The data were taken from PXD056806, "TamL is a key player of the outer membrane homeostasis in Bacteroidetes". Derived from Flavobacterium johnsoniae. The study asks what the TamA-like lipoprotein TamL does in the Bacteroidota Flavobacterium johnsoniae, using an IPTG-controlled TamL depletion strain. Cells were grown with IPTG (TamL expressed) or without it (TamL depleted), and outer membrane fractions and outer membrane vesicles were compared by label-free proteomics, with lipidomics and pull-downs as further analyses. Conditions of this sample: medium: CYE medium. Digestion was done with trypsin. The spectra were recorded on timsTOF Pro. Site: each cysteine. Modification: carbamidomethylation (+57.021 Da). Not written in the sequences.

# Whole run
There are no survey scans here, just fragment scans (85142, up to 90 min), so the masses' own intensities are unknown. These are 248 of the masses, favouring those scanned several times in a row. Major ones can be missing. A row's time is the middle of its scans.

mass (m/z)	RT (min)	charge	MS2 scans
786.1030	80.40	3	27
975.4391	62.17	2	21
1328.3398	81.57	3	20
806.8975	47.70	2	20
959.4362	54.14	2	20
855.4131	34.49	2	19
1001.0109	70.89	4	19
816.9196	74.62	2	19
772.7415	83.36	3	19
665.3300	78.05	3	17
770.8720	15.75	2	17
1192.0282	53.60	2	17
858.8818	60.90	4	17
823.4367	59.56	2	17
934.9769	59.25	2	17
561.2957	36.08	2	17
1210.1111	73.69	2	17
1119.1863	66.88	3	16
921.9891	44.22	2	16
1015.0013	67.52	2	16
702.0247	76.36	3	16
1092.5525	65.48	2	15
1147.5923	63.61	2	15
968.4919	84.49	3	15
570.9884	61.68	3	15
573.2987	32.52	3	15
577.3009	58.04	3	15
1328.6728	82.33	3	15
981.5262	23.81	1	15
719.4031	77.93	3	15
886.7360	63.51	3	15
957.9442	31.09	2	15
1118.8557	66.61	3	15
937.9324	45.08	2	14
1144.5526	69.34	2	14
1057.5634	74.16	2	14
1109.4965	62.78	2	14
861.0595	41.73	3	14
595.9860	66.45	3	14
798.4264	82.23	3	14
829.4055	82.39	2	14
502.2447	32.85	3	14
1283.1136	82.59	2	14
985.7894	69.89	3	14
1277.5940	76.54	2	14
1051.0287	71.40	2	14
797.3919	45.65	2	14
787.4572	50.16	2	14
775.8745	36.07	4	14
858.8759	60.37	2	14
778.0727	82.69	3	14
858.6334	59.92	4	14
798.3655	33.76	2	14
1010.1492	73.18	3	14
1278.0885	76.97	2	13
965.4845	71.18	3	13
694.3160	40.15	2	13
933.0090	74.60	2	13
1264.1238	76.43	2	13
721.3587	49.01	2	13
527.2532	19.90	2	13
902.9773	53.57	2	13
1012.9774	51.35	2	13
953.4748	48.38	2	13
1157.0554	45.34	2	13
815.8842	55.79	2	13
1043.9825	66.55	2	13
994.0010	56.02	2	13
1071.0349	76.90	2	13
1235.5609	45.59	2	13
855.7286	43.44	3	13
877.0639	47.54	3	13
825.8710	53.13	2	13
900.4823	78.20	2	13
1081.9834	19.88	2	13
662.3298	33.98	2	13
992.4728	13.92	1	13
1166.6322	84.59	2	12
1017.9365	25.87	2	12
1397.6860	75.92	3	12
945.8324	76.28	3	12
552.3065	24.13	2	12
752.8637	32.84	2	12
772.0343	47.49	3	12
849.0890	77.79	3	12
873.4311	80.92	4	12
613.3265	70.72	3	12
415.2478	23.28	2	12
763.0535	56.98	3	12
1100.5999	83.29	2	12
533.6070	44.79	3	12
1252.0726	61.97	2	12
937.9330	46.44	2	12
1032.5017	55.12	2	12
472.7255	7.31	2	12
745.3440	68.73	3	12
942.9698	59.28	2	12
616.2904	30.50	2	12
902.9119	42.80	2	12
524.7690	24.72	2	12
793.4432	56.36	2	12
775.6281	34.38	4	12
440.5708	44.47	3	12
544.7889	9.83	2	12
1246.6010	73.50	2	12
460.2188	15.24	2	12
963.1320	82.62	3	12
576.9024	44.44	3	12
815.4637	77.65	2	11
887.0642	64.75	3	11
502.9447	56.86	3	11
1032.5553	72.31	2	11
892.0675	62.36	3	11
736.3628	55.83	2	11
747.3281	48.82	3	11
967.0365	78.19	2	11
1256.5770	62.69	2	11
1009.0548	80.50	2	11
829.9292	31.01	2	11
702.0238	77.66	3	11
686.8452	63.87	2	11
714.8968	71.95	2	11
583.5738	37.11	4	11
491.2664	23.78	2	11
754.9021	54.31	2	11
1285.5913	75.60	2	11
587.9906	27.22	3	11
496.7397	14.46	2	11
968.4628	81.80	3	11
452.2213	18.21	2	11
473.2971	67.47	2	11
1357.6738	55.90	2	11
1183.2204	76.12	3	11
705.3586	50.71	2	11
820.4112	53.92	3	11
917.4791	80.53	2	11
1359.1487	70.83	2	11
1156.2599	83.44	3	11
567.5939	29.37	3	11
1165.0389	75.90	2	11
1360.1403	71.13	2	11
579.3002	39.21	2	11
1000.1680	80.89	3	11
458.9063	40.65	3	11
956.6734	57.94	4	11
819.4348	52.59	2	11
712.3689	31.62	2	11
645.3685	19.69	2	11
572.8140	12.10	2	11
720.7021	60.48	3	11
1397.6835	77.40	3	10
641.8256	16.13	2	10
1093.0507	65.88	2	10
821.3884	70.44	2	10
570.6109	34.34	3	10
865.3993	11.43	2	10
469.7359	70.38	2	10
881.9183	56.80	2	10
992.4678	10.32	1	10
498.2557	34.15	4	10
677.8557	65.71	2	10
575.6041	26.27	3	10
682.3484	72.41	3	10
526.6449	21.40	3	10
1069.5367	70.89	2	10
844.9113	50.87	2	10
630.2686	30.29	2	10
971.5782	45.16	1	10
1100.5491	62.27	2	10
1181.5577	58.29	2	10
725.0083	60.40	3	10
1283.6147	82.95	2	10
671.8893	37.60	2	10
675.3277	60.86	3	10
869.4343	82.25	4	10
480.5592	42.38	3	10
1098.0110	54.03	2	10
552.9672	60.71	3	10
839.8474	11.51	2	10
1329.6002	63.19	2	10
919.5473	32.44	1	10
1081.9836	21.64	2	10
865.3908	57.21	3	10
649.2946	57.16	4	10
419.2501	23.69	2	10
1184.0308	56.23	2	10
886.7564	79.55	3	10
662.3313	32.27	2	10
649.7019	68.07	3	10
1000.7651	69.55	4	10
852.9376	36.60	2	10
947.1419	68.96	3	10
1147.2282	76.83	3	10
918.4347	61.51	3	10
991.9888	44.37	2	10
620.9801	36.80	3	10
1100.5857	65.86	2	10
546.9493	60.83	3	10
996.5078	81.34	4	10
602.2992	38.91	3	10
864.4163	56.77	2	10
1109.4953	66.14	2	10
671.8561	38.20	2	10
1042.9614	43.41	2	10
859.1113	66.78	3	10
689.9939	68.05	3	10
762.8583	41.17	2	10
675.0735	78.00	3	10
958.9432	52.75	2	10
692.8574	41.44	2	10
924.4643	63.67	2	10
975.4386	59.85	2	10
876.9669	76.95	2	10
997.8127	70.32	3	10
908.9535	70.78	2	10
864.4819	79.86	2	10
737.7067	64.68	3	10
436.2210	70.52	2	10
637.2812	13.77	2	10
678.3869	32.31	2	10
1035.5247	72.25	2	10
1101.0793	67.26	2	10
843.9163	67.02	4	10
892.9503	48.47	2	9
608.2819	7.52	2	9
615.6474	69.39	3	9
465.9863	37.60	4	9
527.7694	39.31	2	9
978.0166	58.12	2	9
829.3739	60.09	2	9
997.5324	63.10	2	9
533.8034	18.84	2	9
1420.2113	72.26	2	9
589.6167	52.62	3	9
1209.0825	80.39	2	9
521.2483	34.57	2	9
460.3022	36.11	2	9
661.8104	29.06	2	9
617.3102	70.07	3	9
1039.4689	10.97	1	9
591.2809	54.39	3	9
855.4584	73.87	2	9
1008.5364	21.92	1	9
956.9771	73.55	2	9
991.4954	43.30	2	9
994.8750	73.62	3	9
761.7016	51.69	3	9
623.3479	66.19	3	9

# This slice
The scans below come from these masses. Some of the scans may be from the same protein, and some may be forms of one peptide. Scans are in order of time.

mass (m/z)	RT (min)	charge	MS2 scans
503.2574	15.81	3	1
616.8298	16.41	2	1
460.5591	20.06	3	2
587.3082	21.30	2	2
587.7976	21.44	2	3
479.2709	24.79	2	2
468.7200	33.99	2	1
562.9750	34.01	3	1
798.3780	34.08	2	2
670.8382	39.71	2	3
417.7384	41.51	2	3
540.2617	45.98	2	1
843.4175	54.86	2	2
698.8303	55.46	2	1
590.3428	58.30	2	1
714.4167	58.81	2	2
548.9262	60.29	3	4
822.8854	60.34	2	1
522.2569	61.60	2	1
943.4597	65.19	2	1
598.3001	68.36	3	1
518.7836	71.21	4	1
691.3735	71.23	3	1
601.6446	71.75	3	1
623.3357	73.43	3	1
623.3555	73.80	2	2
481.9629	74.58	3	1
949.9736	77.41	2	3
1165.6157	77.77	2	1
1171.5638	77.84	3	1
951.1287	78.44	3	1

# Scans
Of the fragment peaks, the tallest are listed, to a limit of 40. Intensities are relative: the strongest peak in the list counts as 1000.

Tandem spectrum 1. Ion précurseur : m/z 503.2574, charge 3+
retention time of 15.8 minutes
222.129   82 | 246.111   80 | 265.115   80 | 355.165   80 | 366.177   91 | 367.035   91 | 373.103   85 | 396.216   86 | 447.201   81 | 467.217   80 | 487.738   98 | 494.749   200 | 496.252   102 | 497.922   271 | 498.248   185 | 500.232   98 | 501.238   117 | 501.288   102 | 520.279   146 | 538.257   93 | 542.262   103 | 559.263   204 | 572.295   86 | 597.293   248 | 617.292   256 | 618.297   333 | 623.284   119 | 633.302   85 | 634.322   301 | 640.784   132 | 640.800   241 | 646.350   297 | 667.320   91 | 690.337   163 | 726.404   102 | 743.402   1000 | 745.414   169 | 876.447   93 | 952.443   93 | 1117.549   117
Candidate sequences: {"KVYENMPERVDK": 0.99}
Matched peaks:
m/z 494.749: y8^2+
m/z 520.279: b4
m/z 559.263: y9^2+
m/z 617.292: b5-NH3
m/z 634.322: b5
m/z 640.800: y10^2+
m/z 646.350: y5
m/z 690.337: y11^2+
m/z 743.402: y6
m/z 1117.549: y9

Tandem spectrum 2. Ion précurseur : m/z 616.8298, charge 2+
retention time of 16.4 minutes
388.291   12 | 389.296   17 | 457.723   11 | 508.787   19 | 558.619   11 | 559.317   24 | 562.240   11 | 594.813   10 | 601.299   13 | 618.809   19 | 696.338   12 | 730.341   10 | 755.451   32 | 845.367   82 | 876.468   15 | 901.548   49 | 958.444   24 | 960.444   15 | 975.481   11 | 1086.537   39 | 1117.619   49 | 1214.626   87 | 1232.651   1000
Candidate sequences: {"DTDLREDLKK": 0.99}
Matched peaks:
m/z 388.291: y3
m/z 508.787: y8^2+
m/z 559.317: y9^2+
m/z 601.299: b5
m/z 730.341: b6
m/z 845.367: b7
m/z 901.548: y7
m/z 958.444: b8
m/z 1086.537: b9
m/z 1117.619: y9
m/z 1232.651: precursor

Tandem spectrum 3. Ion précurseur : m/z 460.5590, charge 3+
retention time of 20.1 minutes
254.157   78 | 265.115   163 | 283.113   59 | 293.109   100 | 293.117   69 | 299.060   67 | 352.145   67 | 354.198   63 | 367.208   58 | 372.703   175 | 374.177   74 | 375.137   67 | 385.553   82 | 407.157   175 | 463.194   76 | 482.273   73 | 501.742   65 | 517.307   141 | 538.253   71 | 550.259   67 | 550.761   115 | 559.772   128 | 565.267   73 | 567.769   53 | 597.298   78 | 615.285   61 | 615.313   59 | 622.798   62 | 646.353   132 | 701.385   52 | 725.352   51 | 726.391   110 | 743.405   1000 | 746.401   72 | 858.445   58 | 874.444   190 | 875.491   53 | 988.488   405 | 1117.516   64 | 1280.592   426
Candidate sequences: {"VYENMPERVDK": 0.99}
Matched peaks:
m/z 407.157: int YEN
m/z 482.273: int PERV
m/z 517.307: y4
m/z 550.259: y9-H2O^2+
m/z 550.761: b9-H2O^2+
m/z 559.772: b9^2+
m/z 597.298: int PERVD
m/z 646.353: y5
m/z 743.405: y6
m/z 874.444: y7
m/z 988.488: y8
m/z 1280.592: y10

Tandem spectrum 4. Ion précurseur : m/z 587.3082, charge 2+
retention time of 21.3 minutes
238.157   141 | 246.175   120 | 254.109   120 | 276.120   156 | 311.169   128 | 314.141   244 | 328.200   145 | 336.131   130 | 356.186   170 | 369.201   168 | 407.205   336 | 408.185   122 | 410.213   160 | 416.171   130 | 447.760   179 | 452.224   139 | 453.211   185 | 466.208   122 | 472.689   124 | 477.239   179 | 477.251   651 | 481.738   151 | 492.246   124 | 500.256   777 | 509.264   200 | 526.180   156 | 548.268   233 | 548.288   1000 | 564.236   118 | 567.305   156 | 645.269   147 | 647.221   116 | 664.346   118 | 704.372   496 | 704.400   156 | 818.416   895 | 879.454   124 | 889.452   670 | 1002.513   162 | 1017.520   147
Candidate sequences: {"GVQANGVAACVK": 0.99}
Matched peaks:
m/z 328.200: a4
m/z 356.186: b4
m/z 452.224: b5-H2O
m/z 453.211: b5-NH3
m/z 477.251: y4
m/z 509.264: y10^2+
m/z 548.288: y5
m/z 704.372: y7
m/z 818.416: y8
m/z 889.452: y9
m/z 1017.520: y10

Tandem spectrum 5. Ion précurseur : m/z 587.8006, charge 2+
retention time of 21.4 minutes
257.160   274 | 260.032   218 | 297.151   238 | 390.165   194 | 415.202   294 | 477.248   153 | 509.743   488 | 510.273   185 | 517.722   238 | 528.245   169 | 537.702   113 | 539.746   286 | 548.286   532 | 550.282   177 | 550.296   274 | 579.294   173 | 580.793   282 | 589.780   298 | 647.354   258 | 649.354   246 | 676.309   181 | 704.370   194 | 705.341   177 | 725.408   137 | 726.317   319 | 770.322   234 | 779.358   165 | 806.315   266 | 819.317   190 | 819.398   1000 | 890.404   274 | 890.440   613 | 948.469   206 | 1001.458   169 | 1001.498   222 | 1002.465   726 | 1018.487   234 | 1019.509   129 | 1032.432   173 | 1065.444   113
Relative to scan 4, this peptide measures about 0.98 Da heavier. The peaks in common include that scan's y4, y5 and y7. Shifted by that mass: that scan's y8 to 819.398, y9 to 890.440, y10 to 1018.487.
Candidate sequences: {"GVQAN(deam)GVAACVK": 0.99}
Matched peaks:
m/z 257.160: a3
m/z 477.248: y4
m/z 509.743: y10^2+
m/z 528.245: b6
m/z 548.286: y5
m/z 579.294: precursor-NH3^2+
m/z 647.354: y6
m/z 704.370: y7
m/z 819.398: y8
m/z 890.440: y9
m/z 1001.458: y10-NH3
m/z 1018.487: y10

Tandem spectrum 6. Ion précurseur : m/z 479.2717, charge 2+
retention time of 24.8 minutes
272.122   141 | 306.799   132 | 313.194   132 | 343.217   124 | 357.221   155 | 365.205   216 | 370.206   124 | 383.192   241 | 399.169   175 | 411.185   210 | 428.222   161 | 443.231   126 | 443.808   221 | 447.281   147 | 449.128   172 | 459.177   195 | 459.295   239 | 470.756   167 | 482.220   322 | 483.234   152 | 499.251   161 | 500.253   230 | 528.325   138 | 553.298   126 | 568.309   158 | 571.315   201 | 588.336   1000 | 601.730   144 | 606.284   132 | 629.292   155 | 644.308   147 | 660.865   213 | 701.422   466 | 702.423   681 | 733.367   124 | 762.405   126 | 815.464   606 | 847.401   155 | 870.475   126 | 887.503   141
Candidate sequences: {"AGAGIEKVGR": 0.85, "another sequence or form": 0.15}
Matched peaks:
m/z 313.194: y3-H2O
m/z 370.206: b5
m/z 459.295: y4
m/z 470.756: precursor-NH3^2+
m/z 499.251: b6
m/z 571.315: y5-NH3
m/z 588.336: y5
m/z 701.422: y6

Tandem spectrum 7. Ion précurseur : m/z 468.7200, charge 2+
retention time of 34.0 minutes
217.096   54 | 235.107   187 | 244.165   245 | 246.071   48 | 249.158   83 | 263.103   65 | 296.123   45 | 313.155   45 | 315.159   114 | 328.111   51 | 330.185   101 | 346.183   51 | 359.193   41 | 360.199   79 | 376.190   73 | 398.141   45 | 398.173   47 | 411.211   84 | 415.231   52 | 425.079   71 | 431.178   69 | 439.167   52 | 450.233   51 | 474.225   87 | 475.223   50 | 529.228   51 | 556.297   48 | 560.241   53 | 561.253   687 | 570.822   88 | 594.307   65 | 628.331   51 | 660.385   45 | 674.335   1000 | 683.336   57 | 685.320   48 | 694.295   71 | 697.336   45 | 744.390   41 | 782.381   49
Candidate sequences: {"DFLSDDPK": 0.99}
Matched peaks:
m/z 235.107: a2
m/z 244.165: y2
m/z 263.103: b2
m/z 359.193: y3
m/z 376.190: b3
m/z 411.211: y7^2+
m/z 431.178: int LSDD
m/z 474.225: y4
m/z 560.241: b5-H2O
m/z 561.253: y5
m/z 674.335: y6

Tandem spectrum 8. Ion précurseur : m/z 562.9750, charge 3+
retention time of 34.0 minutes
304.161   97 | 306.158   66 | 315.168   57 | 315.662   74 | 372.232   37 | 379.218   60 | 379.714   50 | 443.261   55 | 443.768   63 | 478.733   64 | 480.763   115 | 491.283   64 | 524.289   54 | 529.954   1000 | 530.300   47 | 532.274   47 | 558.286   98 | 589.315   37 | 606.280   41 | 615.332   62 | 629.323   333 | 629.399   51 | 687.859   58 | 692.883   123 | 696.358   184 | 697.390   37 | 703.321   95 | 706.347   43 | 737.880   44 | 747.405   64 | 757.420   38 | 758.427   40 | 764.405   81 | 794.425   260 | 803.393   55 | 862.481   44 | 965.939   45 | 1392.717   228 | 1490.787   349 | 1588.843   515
Candidate sequences: {"VPVYLDDKKPIDER": 0.99}
Matched peaks:
m/z 304.161: y2
m/z 306.158: y5-H2O^2+
m/z 315.168: y5^2+
m/z 379.218: y6^2+
m/z 443.261: y7^2+
m/z 529.954: y13^3+
m/z 532.274: y4
m/z 558.286: y9^2+
m/z 629.323: y5
m/z 687.859: y11-NH3^2+
m/z 696.358: y11^2+
m/z 757.420: y6
m/z 794.425: y13^2+
m/z 1490.787: y12

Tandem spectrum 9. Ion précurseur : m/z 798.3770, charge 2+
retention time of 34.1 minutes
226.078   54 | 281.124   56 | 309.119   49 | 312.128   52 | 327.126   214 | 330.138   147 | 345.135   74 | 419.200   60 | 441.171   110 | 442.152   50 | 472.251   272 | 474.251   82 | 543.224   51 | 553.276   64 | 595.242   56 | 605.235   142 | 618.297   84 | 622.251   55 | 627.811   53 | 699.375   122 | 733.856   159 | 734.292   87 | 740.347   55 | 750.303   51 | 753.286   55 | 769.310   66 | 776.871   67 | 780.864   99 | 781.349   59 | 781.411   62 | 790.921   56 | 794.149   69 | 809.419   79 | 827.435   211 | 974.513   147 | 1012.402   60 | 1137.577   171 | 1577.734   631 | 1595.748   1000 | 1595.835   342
Candidate sequences: {"ESQNYFQNISHTK": 0.99}
Matched peaks:
m/z 312.128: int SQN-H2O
m/z 327.126: b3-H2O
m/z 330.138: int SQN
m/z 345.135: b3
m/z 441.171: b4-H2O
m/z 442.152: b4-NH3
m/z 472.251: y4
m/z 622.251: b5
m/z 699.375: y6
m/z 733.856: y12^2+
m/z 769.310: b6
m/z 809.419: y7-H2O
m/z 827.435: y7
m/z 974.513: y8
m/z 1137.577: y9
m/z 1595.748: precursor

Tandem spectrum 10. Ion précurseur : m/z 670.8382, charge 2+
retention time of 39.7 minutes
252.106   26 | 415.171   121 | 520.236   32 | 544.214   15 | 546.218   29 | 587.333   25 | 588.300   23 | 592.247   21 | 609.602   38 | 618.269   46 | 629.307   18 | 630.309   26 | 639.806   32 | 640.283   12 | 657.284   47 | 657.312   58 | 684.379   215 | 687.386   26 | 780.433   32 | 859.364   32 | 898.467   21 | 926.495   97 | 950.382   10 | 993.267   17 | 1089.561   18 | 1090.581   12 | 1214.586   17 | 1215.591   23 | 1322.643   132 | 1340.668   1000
Candidate sequences: {"HNYEIPGIGGQR": 0.90}
Matched peaks:
m/z 252.106: b2
m/z 415.171: b3
m/z 520.236: int NYEI
m/z 544.214: b4
m/z 587.333: y6
m/z 640.283: b5-NH3
m/z 657.312: b5
m/z 684.379: y7
m/z 780.433: y8-NH3
m/z 926.495: y9
m/z 1089.561: y10
m/z 1340.668: precursor

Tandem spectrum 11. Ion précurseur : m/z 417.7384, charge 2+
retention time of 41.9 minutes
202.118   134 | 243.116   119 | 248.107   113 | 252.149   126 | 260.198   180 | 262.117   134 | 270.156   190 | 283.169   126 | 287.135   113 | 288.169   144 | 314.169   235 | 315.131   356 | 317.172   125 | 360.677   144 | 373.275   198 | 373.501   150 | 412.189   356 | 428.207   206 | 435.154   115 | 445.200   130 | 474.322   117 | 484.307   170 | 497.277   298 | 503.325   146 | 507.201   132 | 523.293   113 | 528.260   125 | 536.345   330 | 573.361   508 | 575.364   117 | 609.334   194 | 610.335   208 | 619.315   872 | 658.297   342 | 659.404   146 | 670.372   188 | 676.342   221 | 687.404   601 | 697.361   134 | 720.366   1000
Candidate sequences: {"FNAELIK": 0.95}
Matched peaks:
m/z 260.198: y2
m/z 262.117: b2
m/z 314.169: int AEL
m/z 315.131: int NAE
m/z 373.275: y3
m/z 484.307: y4-H2O
m/z 573.361: y5
m/z 670.372: y6-NH3
m/z 687.404: y6

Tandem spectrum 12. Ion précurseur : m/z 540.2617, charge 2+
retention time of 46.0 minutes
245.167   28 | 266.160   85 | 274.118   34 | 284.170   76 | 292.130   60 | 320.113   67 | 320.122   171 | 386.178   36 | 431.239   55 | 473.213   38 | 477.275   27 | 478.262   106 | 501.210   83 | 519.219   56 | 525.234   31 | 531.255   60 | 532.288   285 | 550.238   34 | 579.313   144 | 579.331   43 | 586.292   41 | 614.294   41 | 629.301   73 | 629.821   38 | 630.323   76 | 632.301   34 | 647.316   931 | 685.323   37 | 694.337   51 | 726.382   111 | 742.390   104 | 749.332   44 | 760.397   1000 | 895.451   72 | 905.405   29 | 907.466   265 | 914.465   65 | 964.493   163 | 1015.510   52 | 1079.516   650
Candidate sequences: {"DGFIDTFHK": 0.99}
Matched peaks:
m/z 266.160: y2-H2O
m/z 284.170: y2
m/z 292.130: a3
m/z 320.122: b3
m/z 386.178: int TFH
m/z 431.239: y3
m/z 501.210: int DTFH
m/z 531.255: precursor-H2O^2+
m/z 532.288: y4
m/z 629.301: y5-H2O
m/z 647.316: y5
m/z 742.390: y6-H2O
m/z 760.397: y6
m/z 907.466: y7
m/z 964.493: y8
m/z 1079.516: precursor
Apparently also in the isolation window: FSEDKTSTFTFSPK/3 at m/z 541.26, with y4 478.262, y5 579.313, y6 726.382, y8 914.465, y9 1015.510

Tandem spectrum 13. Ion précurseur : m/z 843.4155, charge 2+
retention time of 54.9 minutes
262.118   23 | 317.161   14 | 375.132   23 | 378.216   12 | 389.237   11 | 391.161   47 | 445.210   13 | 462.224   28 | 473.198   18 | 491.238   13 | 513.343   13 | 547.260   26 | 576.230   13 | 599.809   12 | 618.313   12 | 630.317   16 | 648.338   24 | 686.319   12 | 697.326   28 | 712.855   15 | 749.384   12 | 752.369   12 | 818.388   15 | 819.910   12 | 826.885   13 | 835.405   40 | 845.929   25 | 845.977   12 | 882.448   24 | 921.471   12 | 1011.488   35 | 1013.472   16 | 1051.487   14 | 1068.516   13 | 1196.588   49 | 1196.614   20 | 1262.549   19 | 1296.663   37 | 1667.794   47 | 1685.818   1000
Candidate sequences: {"FNEVGKEAYQMLEK": 0.99}
Matched peaks:
m/z 262.118: b2
m/z 389.237: y3
m/z 391.161: b3
m/z 473.198: b4-NH3
m/z 547.260: b5
m/z 630.317: y5-H2O
m/z 648.338: y5
m/z 697.326: b12-NH3^2+
m/z 712.855: y12^2+
m/z 882.448: y7
m/z 1011.488: y8
m/z 1196.588: y10
m/z 1685.818: precursor

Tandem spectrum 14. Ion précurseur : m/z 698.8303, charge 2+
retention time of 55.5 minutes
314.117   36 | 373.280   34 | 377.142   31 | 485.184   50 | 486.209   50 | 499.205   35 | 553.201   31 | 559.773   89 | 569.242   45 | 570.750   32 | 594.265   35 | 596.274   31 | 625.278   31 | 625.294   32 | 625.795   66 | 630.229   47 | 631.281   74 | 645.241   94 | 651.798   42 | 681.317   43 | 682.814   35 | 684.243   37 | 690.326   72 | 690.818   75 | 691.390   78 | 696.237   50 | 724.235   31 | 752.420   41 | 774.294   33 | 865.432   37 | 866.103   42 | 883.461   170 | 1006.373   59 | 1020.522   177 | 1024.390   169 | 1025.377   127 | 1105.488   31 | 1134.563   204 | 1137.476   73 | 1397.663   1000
Candidate sequences: {"FDNHMESYLLK": 0.99}
Matched peaks:
m/z 314.117: b5-H2O^2+
m/z 373.280: y3
m/z 377.142: b3
m/z 485.184: int HMES
m/z 569.242: b9^2+
m/z 625.294: y10^2+
m/z 645.241: b5
m/z 690.326: precursor-NH3^2+
m/z 752.420: y6
m/z 774.294: b6
m/z 865.432: y7-H2O
m/z 883.461: y7
m/z 1006.373: b8-H2O
m/z 1020.522: y8
m/z 1024.390: b8
m/z 1134.563: y9
m/z 1137.476: b9

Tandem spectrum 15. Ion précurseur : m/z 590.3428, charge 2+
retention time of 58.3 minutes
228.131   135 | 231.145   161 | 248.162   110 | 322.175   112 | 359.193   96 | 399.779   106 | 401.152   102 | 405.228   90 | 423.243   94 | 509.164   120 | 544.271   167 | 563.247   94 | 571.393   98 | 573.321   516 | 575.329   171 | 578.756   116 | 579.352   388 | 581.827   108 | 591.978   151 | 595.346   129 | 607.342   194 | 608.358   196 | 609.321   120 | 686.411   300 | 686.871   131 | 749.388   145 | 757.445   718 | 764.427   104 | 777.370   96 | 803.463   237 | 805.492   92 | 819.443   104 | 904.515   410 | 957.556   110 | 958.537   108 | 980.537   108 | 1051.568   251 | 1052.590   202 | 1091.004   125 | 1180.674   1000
Candidate sequences: {"KFFALPVETK": 0.99}
Matched peaks:
m/z 248.162: y2
m/z 359.193: y3-H2O
m/z 405.228: b3-H2O
m/z 423.243: b3
m/z 573.321: y5
m/z 581.827: precursor-NH3^2+
m/z 686.411: y6
m/z 757.445: y7
m/z 904.515: y8
m/z 1051.568: y9

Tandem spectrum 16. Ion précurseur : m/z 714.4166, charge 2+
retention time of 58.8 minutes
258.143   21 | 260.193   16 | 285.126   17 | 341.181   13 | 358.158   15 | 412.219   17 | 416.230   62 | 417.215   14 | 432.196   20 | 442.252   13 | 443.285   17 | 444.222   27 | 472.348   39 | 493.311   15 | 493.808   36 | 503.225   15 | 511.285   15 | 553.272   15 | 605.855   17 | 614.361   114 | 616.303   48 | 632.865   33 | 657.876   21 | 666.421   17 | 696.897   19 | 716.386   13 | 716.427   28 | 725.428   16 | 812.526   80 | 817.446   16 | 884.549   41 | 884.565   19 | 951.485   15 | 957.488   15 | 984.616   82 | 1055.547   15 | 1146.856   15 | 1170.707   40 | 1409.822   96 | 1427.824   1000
Candidate sequences: {"LSGWTAPKDVILK": 0.99}
Matched peaks:
m/z 258.143: b3
m/z 260.193: y2
m/z 341.181: int PKD
m/z 412.219: b8-H2O^2+
m/z 416.230: a4
m/z 444.222: b4
m/z 472.348: y4
m/z 605.855: y11-NH3^2+
m/z 614.361: y11^2+
m/z 616.303: b6
m/z 657.876: y12^2+
m/z 666.421: int PKDVIL
m/z 812.526: y7
m/z 984.616: y9
m/z 1055.547: b10
m/z 1170.707: y10
m/z 1427.824: precursor

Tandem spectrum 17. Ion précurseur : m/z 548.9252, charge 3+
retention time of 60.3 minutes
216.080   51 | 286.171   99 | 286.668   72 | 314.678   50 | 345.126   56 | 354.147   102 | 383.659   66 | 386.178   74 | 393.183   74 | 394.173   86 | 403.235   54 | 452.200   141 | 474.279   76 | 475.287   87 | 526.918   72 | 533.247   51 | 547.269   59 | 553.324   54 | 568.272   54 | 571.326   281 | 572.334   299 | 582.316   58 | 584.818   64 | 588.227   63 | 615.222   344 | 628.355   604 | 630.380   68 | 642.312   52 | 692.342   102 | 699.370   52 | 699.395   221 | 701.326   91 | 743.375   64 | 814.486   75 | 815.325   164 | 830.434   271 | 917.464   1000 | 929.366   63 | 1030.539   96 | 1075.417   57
Candidate sequences: {"CTTDHISMAGPWLR": 0.99}
Matched peaks:
m/z 286.171: y4^2+
m/z 314.678: y5^2+
m/z 345.126: b3-H2O
m/z 474.279: y3
m/z 553.324: y4-H2O
m/z 571.326: y4
m/z 615.222: b5
m/z 628.355: y5
m/z 692.342: y12^2+
m/z 699.395: y6
m/z 815.325: b7
m/z 830.434: y7
m/z 917.464: y8
m/z 1030.539: y9

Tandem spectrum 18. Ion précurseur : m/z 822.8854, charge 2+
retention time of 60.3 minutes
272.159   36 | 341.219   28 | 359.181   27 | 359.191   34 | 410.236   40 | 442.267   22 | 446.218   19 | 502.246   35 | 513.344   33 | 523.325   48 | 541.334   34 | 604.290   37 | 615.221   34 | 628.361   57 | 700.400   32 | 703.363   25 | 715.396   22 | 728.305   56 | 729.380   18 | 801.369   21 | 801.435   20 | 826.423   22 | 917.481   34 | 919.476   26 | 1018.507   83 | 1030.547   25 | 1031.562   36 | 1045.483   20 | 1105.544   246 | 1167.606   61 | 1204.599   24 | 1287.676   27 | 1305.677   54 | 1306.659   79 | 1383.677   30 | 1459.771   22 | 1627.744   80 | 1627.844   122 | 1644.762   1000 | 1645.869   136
The same neutral mass as scan 17, at another charge and at about the same time. The peaks in common include scan 17's b5, y5, y8 and y9.
Candidate sequences: {"CTTDHISMAGPWLR": 0.90}
Matched peaks:
m/z 615.221: b5
m/z 628.361: y5
m/z 728.305: b6
m/z 917.481: y8
m/z 1030.547: y9
m/z 1167.606: y10
m/z 1383.677: y12
m/z 1644.762: precursor
Apparently also in the isolation window: GLGITVSSEVVTGSPDK/2 at m/z 823.44, with b4 341.219, y3 359.191, b5 442.267, b6 541.334, y7 703.363, b8 715.396, y10 1018.507, y11 1105.544, b14 1287.676

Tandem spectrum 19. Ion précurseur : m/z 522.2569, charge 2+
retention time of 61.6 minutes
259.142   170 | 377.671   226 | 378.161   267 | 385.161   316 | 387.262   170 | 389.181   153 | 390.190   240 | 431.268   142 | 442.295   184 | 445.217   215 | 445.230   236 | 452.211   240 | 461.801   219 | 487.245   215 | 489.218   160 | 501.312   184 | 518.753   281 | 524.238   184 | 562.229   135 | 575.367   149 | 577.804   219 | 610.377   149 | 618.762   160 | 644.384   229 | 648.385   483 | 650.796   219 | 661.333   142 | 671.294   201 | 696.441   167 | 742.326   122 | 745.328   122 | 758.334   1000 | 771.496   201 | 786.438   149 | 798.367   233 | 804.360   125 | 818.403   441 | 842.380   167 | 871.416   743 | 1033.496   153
Candidate sequences: {"TALSFFDDK": 0.99}
Matched peaks:
m/z 524.238: y4
m/z 671.294: y5
m/z 758.334: y6
m/z 871.416: y7

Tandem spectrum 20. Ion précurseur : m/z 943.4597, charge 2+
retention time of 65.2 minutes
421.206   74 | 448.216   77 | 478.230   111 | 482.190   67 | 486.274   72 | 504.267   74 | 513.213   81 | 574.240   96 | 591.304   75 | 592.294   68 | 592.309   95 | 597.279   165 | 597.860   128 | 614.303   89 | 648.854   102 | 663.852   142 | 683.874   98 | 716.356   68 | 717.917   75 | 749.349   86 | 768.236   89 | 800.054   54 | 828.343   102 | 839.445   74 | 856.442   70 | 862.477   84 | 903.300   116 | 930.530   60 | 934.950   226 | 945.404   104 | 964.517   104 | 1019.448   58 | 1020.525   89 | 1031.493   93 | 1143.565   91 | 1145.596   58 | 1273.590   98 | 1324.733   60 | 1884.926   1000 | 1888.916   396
Candidate sequences: {"NEKLEELYFESLDEK": 0.90}
Matched peaks:
m/z 504.267: y4
m/z 591.304: y5
m/z 597.279: b5-NH3
m/z 614.303: b5
m/z 749.349: y12-NH3^2+
m/z 856.442: b7
m/z 934.950: precursor-NH3^2+
m/z 1143.565: y9

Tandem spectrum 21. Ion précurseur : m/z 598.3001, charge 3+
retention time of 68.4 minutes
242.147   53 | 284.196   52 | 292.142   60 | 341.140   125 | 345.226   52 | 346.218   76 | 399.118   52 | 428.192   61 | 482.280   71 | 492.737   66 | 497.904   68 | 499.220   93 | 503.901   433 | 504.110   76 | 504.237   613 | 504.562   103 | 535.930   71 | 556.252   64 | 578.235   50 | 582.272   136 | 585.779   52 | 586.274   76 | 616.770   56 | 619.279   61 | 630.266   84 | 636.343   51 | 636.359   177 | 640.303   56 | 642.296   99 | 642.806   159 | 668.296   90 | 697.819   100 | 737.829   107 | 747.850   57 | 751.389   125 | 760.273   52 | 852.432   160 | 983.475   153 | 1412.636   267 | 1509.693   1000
Candidate sequences: {"LGIPENWMTDGPHGIR": 0.99}
Matched peaks:
m/z 284.196: b3
m/z 292.142: int GPH
m/z 345.226: y3
m/z 482.280: y4
m/z 503.901: y13^3+
m/z 504.237: y13^3+ 13C
m/z 636.359: y6
m/z 642.296: y11^2+
m/z 697.819: y12-H2O^2+
m/z 751.389: y7
m/z 852.432: y8
m/z 983.475: y9
m/z 1412.636: y12
m/z 1509.693: y13

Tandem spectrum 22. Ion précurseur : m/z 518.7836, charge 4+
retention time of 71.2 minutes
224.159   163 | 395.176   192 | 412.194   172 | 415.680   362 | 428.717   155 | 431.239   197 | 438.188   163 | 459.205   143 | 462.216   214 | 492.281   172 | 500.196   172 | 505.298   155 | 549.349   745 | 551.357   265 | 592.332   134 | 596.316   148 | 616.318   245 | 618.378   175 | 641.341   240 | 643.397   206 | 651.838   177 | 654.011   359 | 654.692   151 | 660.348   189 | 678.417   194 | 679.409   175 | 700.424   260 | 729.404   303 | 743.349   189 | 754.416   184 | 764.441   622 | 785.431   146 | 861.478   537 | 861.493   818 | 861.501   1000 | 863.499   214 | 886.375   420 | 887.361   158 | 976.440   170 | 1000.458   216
Candidate sequences: {"ILYNHLWDGVPSQVFKR": 0.90}
Matched peaks:
m/z 549.349: y4
m/z 641.341: b5
m/z 754.416: b6
m/z 764.441: y6
m/z 861.493: y7

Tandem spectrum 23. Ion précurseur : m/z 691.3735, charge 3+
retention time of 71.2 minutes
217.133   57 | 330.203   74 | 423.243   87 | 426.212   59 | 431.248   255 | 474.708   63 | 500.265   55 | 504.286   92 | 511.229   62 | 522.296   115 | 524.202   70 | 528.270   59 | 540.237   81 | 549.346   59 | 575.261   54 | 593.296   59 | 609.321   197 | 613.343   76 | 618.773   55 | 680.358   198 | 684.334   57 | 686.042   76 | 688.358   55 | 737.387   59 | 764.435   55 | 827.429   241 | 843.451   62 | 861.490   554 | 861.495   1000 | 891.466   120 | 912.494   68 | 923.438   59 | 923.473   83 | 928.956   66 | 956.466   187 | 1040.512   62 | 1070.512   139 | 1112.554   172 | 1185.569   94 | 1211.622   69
The same neutral mass as scan 22, in a different charge state and at about the same time. Shared peaks include scan 22's y4, y6 and y7.
Candidate sequences: {"ILYNHLWDGVPSQVFKR": 0.90}
Matched peaks:
m/z 217.133: y3-NH3^2+
m/z 431.248: y7^2+
m/z 504.286: b4
m/z 528.270: b8^2+
m/z 549.346: y4
m/z 764.435: y6
m/z 861.495: y7
m/z 923.473: y15^2+
m/z 1112.554: b9
m/z 1211.622: b10

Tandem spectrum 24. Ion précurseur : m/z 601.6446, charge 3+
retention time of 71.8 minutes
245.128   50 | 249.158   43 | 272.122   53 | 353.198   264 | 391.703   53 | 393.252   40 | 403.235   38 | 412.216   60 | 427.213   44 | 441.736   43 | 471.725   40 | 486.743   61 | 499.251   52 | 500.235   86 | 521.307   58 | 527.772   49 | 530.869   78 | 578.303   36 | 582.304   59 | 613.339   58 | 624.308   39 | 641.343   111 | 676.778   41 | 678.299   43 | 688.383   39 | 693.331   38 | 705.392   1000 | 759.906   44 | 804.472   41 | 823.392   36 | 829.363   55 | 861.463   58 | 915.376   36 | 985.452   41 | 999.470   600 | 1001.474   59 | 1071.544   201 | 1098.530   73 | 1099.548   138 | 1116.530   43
Candidate sequences: {"LYNHLWDGVPSQVFK": 0.90}
Matched peaks:
m/z 249.158: a2
m/z 272.122: int DGV
m/z 353.198: y6^2+
m/z 393.252: y3
m/z 412.216: int VPSQ
m/z 471.725: b7^2+
m/z 500.235: b8^2+
m/z 521.307: y4
m/z 624.308: b5-NH3
m/z 641.343: b5
m/z 705.392: y6
m/z 804.472: y7
m/z 999.470: b8
m/z 1098.530: b9

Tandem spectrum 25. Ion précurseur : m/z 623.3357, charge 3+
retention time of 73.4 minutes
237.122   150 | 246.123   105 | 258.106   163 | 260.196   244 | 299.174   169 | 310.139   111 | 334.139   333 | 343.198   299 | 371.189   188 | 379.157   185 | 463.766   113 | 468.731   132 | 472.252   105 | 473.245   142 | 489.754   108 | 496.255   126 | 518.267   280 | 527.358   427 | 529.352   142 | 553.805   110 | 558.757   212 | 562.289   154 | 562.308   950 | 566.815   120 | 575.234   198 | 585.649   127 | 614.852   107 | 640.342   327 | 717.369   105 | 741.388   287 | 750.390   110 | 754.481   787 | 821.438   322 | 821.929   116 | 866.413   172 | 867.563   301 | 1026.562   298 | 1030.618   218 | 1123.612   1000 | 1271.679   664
Candidate sequences: {"NIAADLFPTALTHNEIK": 0.90}
Matched peaks:
m/z 260.196: y2
m/z 299.174: b3
m/z 562.308: y10^2+
m/z 640.342: y5
m/z 741.388: y6
m/z 1026.562: y9
m/z 1123.612: y10

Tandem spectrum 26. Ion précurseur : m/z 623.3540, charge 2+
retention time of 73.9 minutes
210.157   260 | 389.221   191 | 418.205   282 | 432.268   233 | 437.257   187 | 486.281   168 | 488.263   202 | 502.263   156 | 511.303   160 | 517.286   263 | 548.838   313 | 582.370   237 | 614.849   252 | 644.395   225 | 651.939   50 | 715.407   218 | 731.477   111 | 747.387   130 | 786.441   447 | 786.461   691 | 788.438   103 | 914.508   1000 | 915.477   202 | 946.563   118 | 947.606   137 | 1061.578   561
Candidate sequences: {"ALFGAAAPLWTK": 0.90}
Matched peaks:
m/z 389.221: b4
m/z 614.849: precursor-NH3^2+
m/z 715.407: y6
m/z 786.441: y7
m/z 914.508: y9
m/z 1061.578: y10

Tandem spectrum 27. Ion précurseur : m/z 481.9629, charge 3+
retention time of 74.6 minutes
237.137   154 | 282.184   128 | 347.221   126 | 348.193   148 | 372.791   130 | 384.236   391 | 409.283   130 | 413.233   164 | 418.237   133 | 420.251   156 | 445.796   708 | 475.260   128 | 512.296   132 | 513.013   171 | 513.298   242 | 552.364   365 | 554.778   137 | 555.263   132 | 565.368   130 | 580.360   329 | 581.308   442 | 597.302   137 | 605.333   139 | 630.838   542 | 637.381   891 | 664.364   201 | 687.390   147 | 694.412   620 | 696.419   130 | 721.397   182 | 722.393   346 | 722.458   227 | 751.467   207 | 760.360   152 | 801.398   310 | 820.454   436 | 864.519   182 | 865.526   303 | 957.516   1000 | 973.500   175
Candidate sequences: {"NRLPVGISLFSLK": 0.90}
Matched peaks:
m/z 348.193: int SLF
m/z 384.236: b3
m/z 552.364: a5
m/z 580.360: b5
m/z 637.381: b6
m/z 694.412: y6
m/z 820.454: b8-NH3
m/z 864.519: y8

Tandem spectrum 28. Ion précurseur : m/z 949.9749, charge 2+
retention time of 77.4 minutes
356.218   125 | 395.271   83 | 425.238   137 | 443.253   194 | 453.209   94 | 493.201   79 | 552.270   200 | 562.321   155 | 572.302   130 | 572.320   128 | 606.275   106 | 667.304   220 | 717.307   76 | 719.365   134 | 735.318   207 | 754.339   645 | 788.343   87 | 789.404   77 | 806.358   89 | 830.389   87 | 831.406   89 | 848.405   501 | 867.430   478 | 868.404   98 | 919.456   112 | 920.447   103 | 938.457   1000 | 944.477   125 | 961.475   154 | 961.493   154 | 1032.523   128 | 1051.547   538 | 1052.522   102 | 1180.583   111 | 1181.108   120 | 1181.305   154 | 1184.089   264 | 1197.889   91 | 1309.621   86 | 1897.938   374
Candidate sequences: {"LIESFEEIALSDVDYR": 0.99}
Matched peaks:
m/z 356.218: b3
m/z 425.238: b4-H2O
m/z 443.253: b4
m/z 453.209: y3
m/z 552.270: y4
m/z 572.302: b5-H2O
m/z 667.304: y5
m/z 719.365: b6
m/z 754.339: y6
m/z 830.389: b7-H2O
m/z 848.405: b7
m/z 867.430: y7
m/z 920.447: y8-H2O
m/z 938.457: y8
m/z 961.493: b8
m/z 1032.523: b9
m/z 1051.547: y9
m/z 1180.583: y10
m/z 1309.621: y11

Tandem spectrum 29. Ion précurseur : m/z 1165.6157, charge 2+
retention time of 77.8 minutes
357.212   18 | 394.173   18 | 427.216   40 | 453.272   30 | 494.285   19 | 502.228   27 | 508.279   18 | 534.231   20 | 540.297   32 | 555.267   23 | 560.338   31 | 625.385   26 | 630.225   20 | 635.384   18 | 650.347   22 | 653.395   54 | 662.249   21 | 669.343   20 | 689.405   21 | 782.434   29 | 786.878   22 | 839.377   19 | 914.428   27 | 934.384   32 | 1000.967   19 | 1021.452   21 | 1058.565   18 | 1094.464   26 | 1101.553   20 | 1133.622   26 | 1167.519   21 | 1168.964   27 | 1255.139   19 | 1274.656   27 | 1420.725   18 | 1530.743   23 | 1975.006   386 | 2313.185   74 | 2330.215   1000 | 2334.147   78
Candidate sequences: {"ILEPSIEQFEVEDLQGVSGLK": 0.90}
Matched peaks:
m/z 357.212: int VSGL
m/z 427.216: int LEPS
m/z 453.272: b4
m/z 540.297: b5
m/z 560.338: y6
m/z 635.384: b6-H2O
m/z 653.395: b6
m/z 782.434: b7
m/z 1420.725: y13
m/z 1975.006: y18
m/z 2330.215: precursor

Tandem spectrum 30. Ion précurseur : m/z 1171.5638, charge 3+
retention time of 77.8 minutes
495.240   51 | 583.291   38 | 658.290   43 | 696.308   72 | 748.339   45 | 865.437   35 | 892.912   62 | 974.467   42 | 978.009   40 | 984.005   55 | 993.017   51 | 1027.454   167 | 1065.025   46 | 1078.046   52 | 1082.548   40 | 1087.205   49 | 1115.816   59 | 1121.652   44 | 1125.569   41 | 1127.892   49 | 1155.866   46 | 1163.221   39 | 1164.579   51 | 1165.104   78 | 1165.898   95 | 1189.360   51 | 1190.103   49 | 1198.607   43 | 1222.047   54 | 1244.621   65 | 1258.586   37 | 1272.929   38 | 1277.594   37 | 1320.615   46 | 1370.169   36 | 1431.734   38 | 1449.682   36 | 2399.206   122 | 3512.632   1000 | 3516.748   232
Candidate sequences: {"IFPANETSVSAGQGAWLGTIQAQASPYAMAESMK": 0.60, "another sequence or form": 0.40}
Matched peaks:
m/z 696.308: y6
m/z 748.339: y14-NH3^2+
m/z 1027.454: y9
m/z 1165.898: precursor-NH3^3+
m/z 1277.594: y25^2+
m/z 2399.206: b24

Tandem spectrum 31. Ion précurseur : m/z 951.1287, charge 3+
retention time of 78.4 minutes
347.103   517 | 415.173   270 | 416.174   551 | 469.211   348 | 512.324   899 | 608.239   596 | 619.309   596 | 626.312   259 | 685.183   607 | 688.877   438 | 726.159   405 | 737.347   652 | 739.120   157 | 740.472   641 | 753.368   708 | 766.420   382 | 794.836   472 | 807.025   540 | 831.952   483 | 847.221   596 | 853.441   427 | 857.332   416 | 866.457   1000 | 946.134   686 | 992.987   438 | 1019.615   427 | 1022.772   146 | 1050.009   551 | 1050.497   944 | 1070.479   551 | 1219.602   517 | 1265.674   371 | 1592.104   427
Candidate sequences: {"NNWPLQIQVGLIGSCTNSSYEDISR": 0.90}
Matched peaks:
m/z 415.173: b3
m/z 619.309: y5
m/z 753.368: b6
m/z 866.457: b7
m/z 1050.009: y19^2+
m/z 1070.479: y9

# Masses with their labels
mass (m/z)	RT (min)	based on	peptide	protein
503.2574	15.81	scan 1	KVYENMPERVDK	Aconitate hydratase A (A5FII8)
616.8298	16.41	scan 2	DTDLREDLKK	Alpha/beta hydrolase fold protein (A5FDH2)
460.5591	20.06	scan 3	VYENMPERVDK	Aconitate hydratase A (A5FII8)
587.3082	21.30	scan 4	GVQANGVAACVK	Candidate beta-glycosidase Glycoside hydrolase family 3 (A5FEH0)
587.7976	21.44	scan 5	GVQAN(deam)GVAACVK	Candidate beta-glycosidase Glycoside hydrolase family 3 (A5FEH0)
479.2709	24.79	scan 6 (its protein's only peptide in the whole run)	AGAGIEKVGR	Efflux transporter, outer membrane factor (OMF) lipoprotein, NodT family (A0A1M5J8Z2) (rests on one peptide)
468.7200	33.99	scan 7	DFLSDDPK	2OG-Fe(II) oxygenase (A5FG14)
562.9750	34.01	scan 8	VPVYLDDKKPIDER	Candidate beta-glycosidase Glycoside hydrolase family 3 (A5FEH0)
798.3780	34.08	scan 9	ESQNYFQNISHTK	GAF domain-containing protein (A0A1M5JFY3)
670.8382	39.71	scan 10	HNYEIPGIGGQR	2OG-Fe(II) oxygenase (A5FG14)
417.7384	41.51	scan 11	FNAELIK	Alpha/beta hydrolase fold protein (A5FDH2)
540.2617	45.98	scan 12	DGFIDTFHK	Aconitate hydratase A (A5FII8)
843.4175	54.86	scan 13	FNEVGKEAYQMLEK	2OG-Fe(II) oxygenase (A5FG14)
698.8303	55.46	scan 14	FDNHMESYLLK	GAF domain-containing protein (A0A1M5JFY3)
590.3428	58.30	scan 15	KFFALPVETK	2OG-Fe(II) oxygenase (A5FG14)
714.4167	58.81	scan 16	LSGWTAPKDVILK	Aconitate hydratase A (A5FII8)
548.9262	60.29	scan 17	CTTDHISMAGPWLR	Aconitate hydratase A (A5FII8)
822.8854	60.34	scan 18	CTTDHISMAGPWLR	Aconitate hydratase A (A5FII8)
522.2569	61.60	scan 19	TALSFFDDK	Candidate beta-glycosidase Glycoside hydrolase family 3 (A5FEH0)
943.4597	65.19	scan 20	NEKLEELYFESLDEK	GAF domain-containing protein (A0A1M5JFY3)
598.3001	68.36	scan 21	LGIPENWMTDGPHGIR	Candidate beta-glycosidase Glycoside hydrolase family 3 (A5FEH0)
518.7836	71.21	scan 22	ILYNHLWDGVPSQVFKR	Aconitate hydratase A (A5FII8)
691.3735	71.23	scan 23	ILYNHLWDGVPSQVFKR	Aconitate hydratase A (A5FII8)
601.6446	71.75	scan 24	LYNHLWDGVPSQVFK	Aconitate hydratase A (A5FII8)
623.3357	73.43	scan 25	NIAADLFPTALTHNEIK	GAF domain-containing protein (A0A1M5JFY3)
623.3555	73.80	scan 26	ALFGAAAPLWTK	Alpha/beta hydrolase fold protein (A5FDH2)
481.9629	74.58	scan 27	NRLPVGISLFSLK	6-carboxy-5,6,7,8-tetrahydropterin synthase (A0A1M5TFQ4)
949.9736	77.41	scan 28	LIESFEEIALSDVDYR	GAF domain-containing protein (A0A1M5JFY3)
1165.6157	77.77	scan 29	ILEPSIEQFEVEDLQGVSGLK	GAF domain-containing protein (A0A1M5JFY3)
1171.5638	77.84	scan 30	IFPANETSVSAGQGAWLGTIQAQASPYAMAESMK (uncertain)	Alpha/beta hydrolase fold protein (A5FDH2), if the peptide is right
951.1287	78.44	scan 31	NNWPLQIQVGLIGSCTNSSYEDISR	Aconitate hydratase A (A5FII8)

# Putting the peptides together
- Scans 1, 3, 12, 16, 17, 18, 22, 23, 24 and 31: 8 peptides of Aconitate hydratase A (Fjoh_1952, A5FII8). These scans cover residues 21-32, 47-63, 217-229, 356-380, 415-423 and 577-590 of its 765 residues.
- Scans 2, 11 and 26: 3 peptides of Alpha/beta hydrolase fold protein (Fjoh_3736, A5FDH2). These scans cover residues 153-164, 236-245 and 296-302 of its 305 residues. Scan 30 may belong here too.
- Scans 4, 5, 8, 19 and 21: 4 peptides of Candidate beta-glycosidase Glycoside hydrolase family 3 (Fjoh_3389, A5FEH0). These scans cover residues 25-38, 69-84, 176-187 and 699-707 of its 738 residues.
- Scans 7, 10, 13 and 15: 4 peptides of 2OG-Fe(II) oxygenase (Fjoh_2839, A5FG14). These scans cover residues 11-18, 58-79 and 129-142 of its 316 residues.
- Scans 9, 14, 20, 25, 28 and 29: 6 peptides of GAF domain-containing protein (SAMN05444388_102503, A0A1M5JFY3). These scans cover residues 20-35, 71-87, 284-294, 426-438, 544-558 and 741-761 of its 789 residues.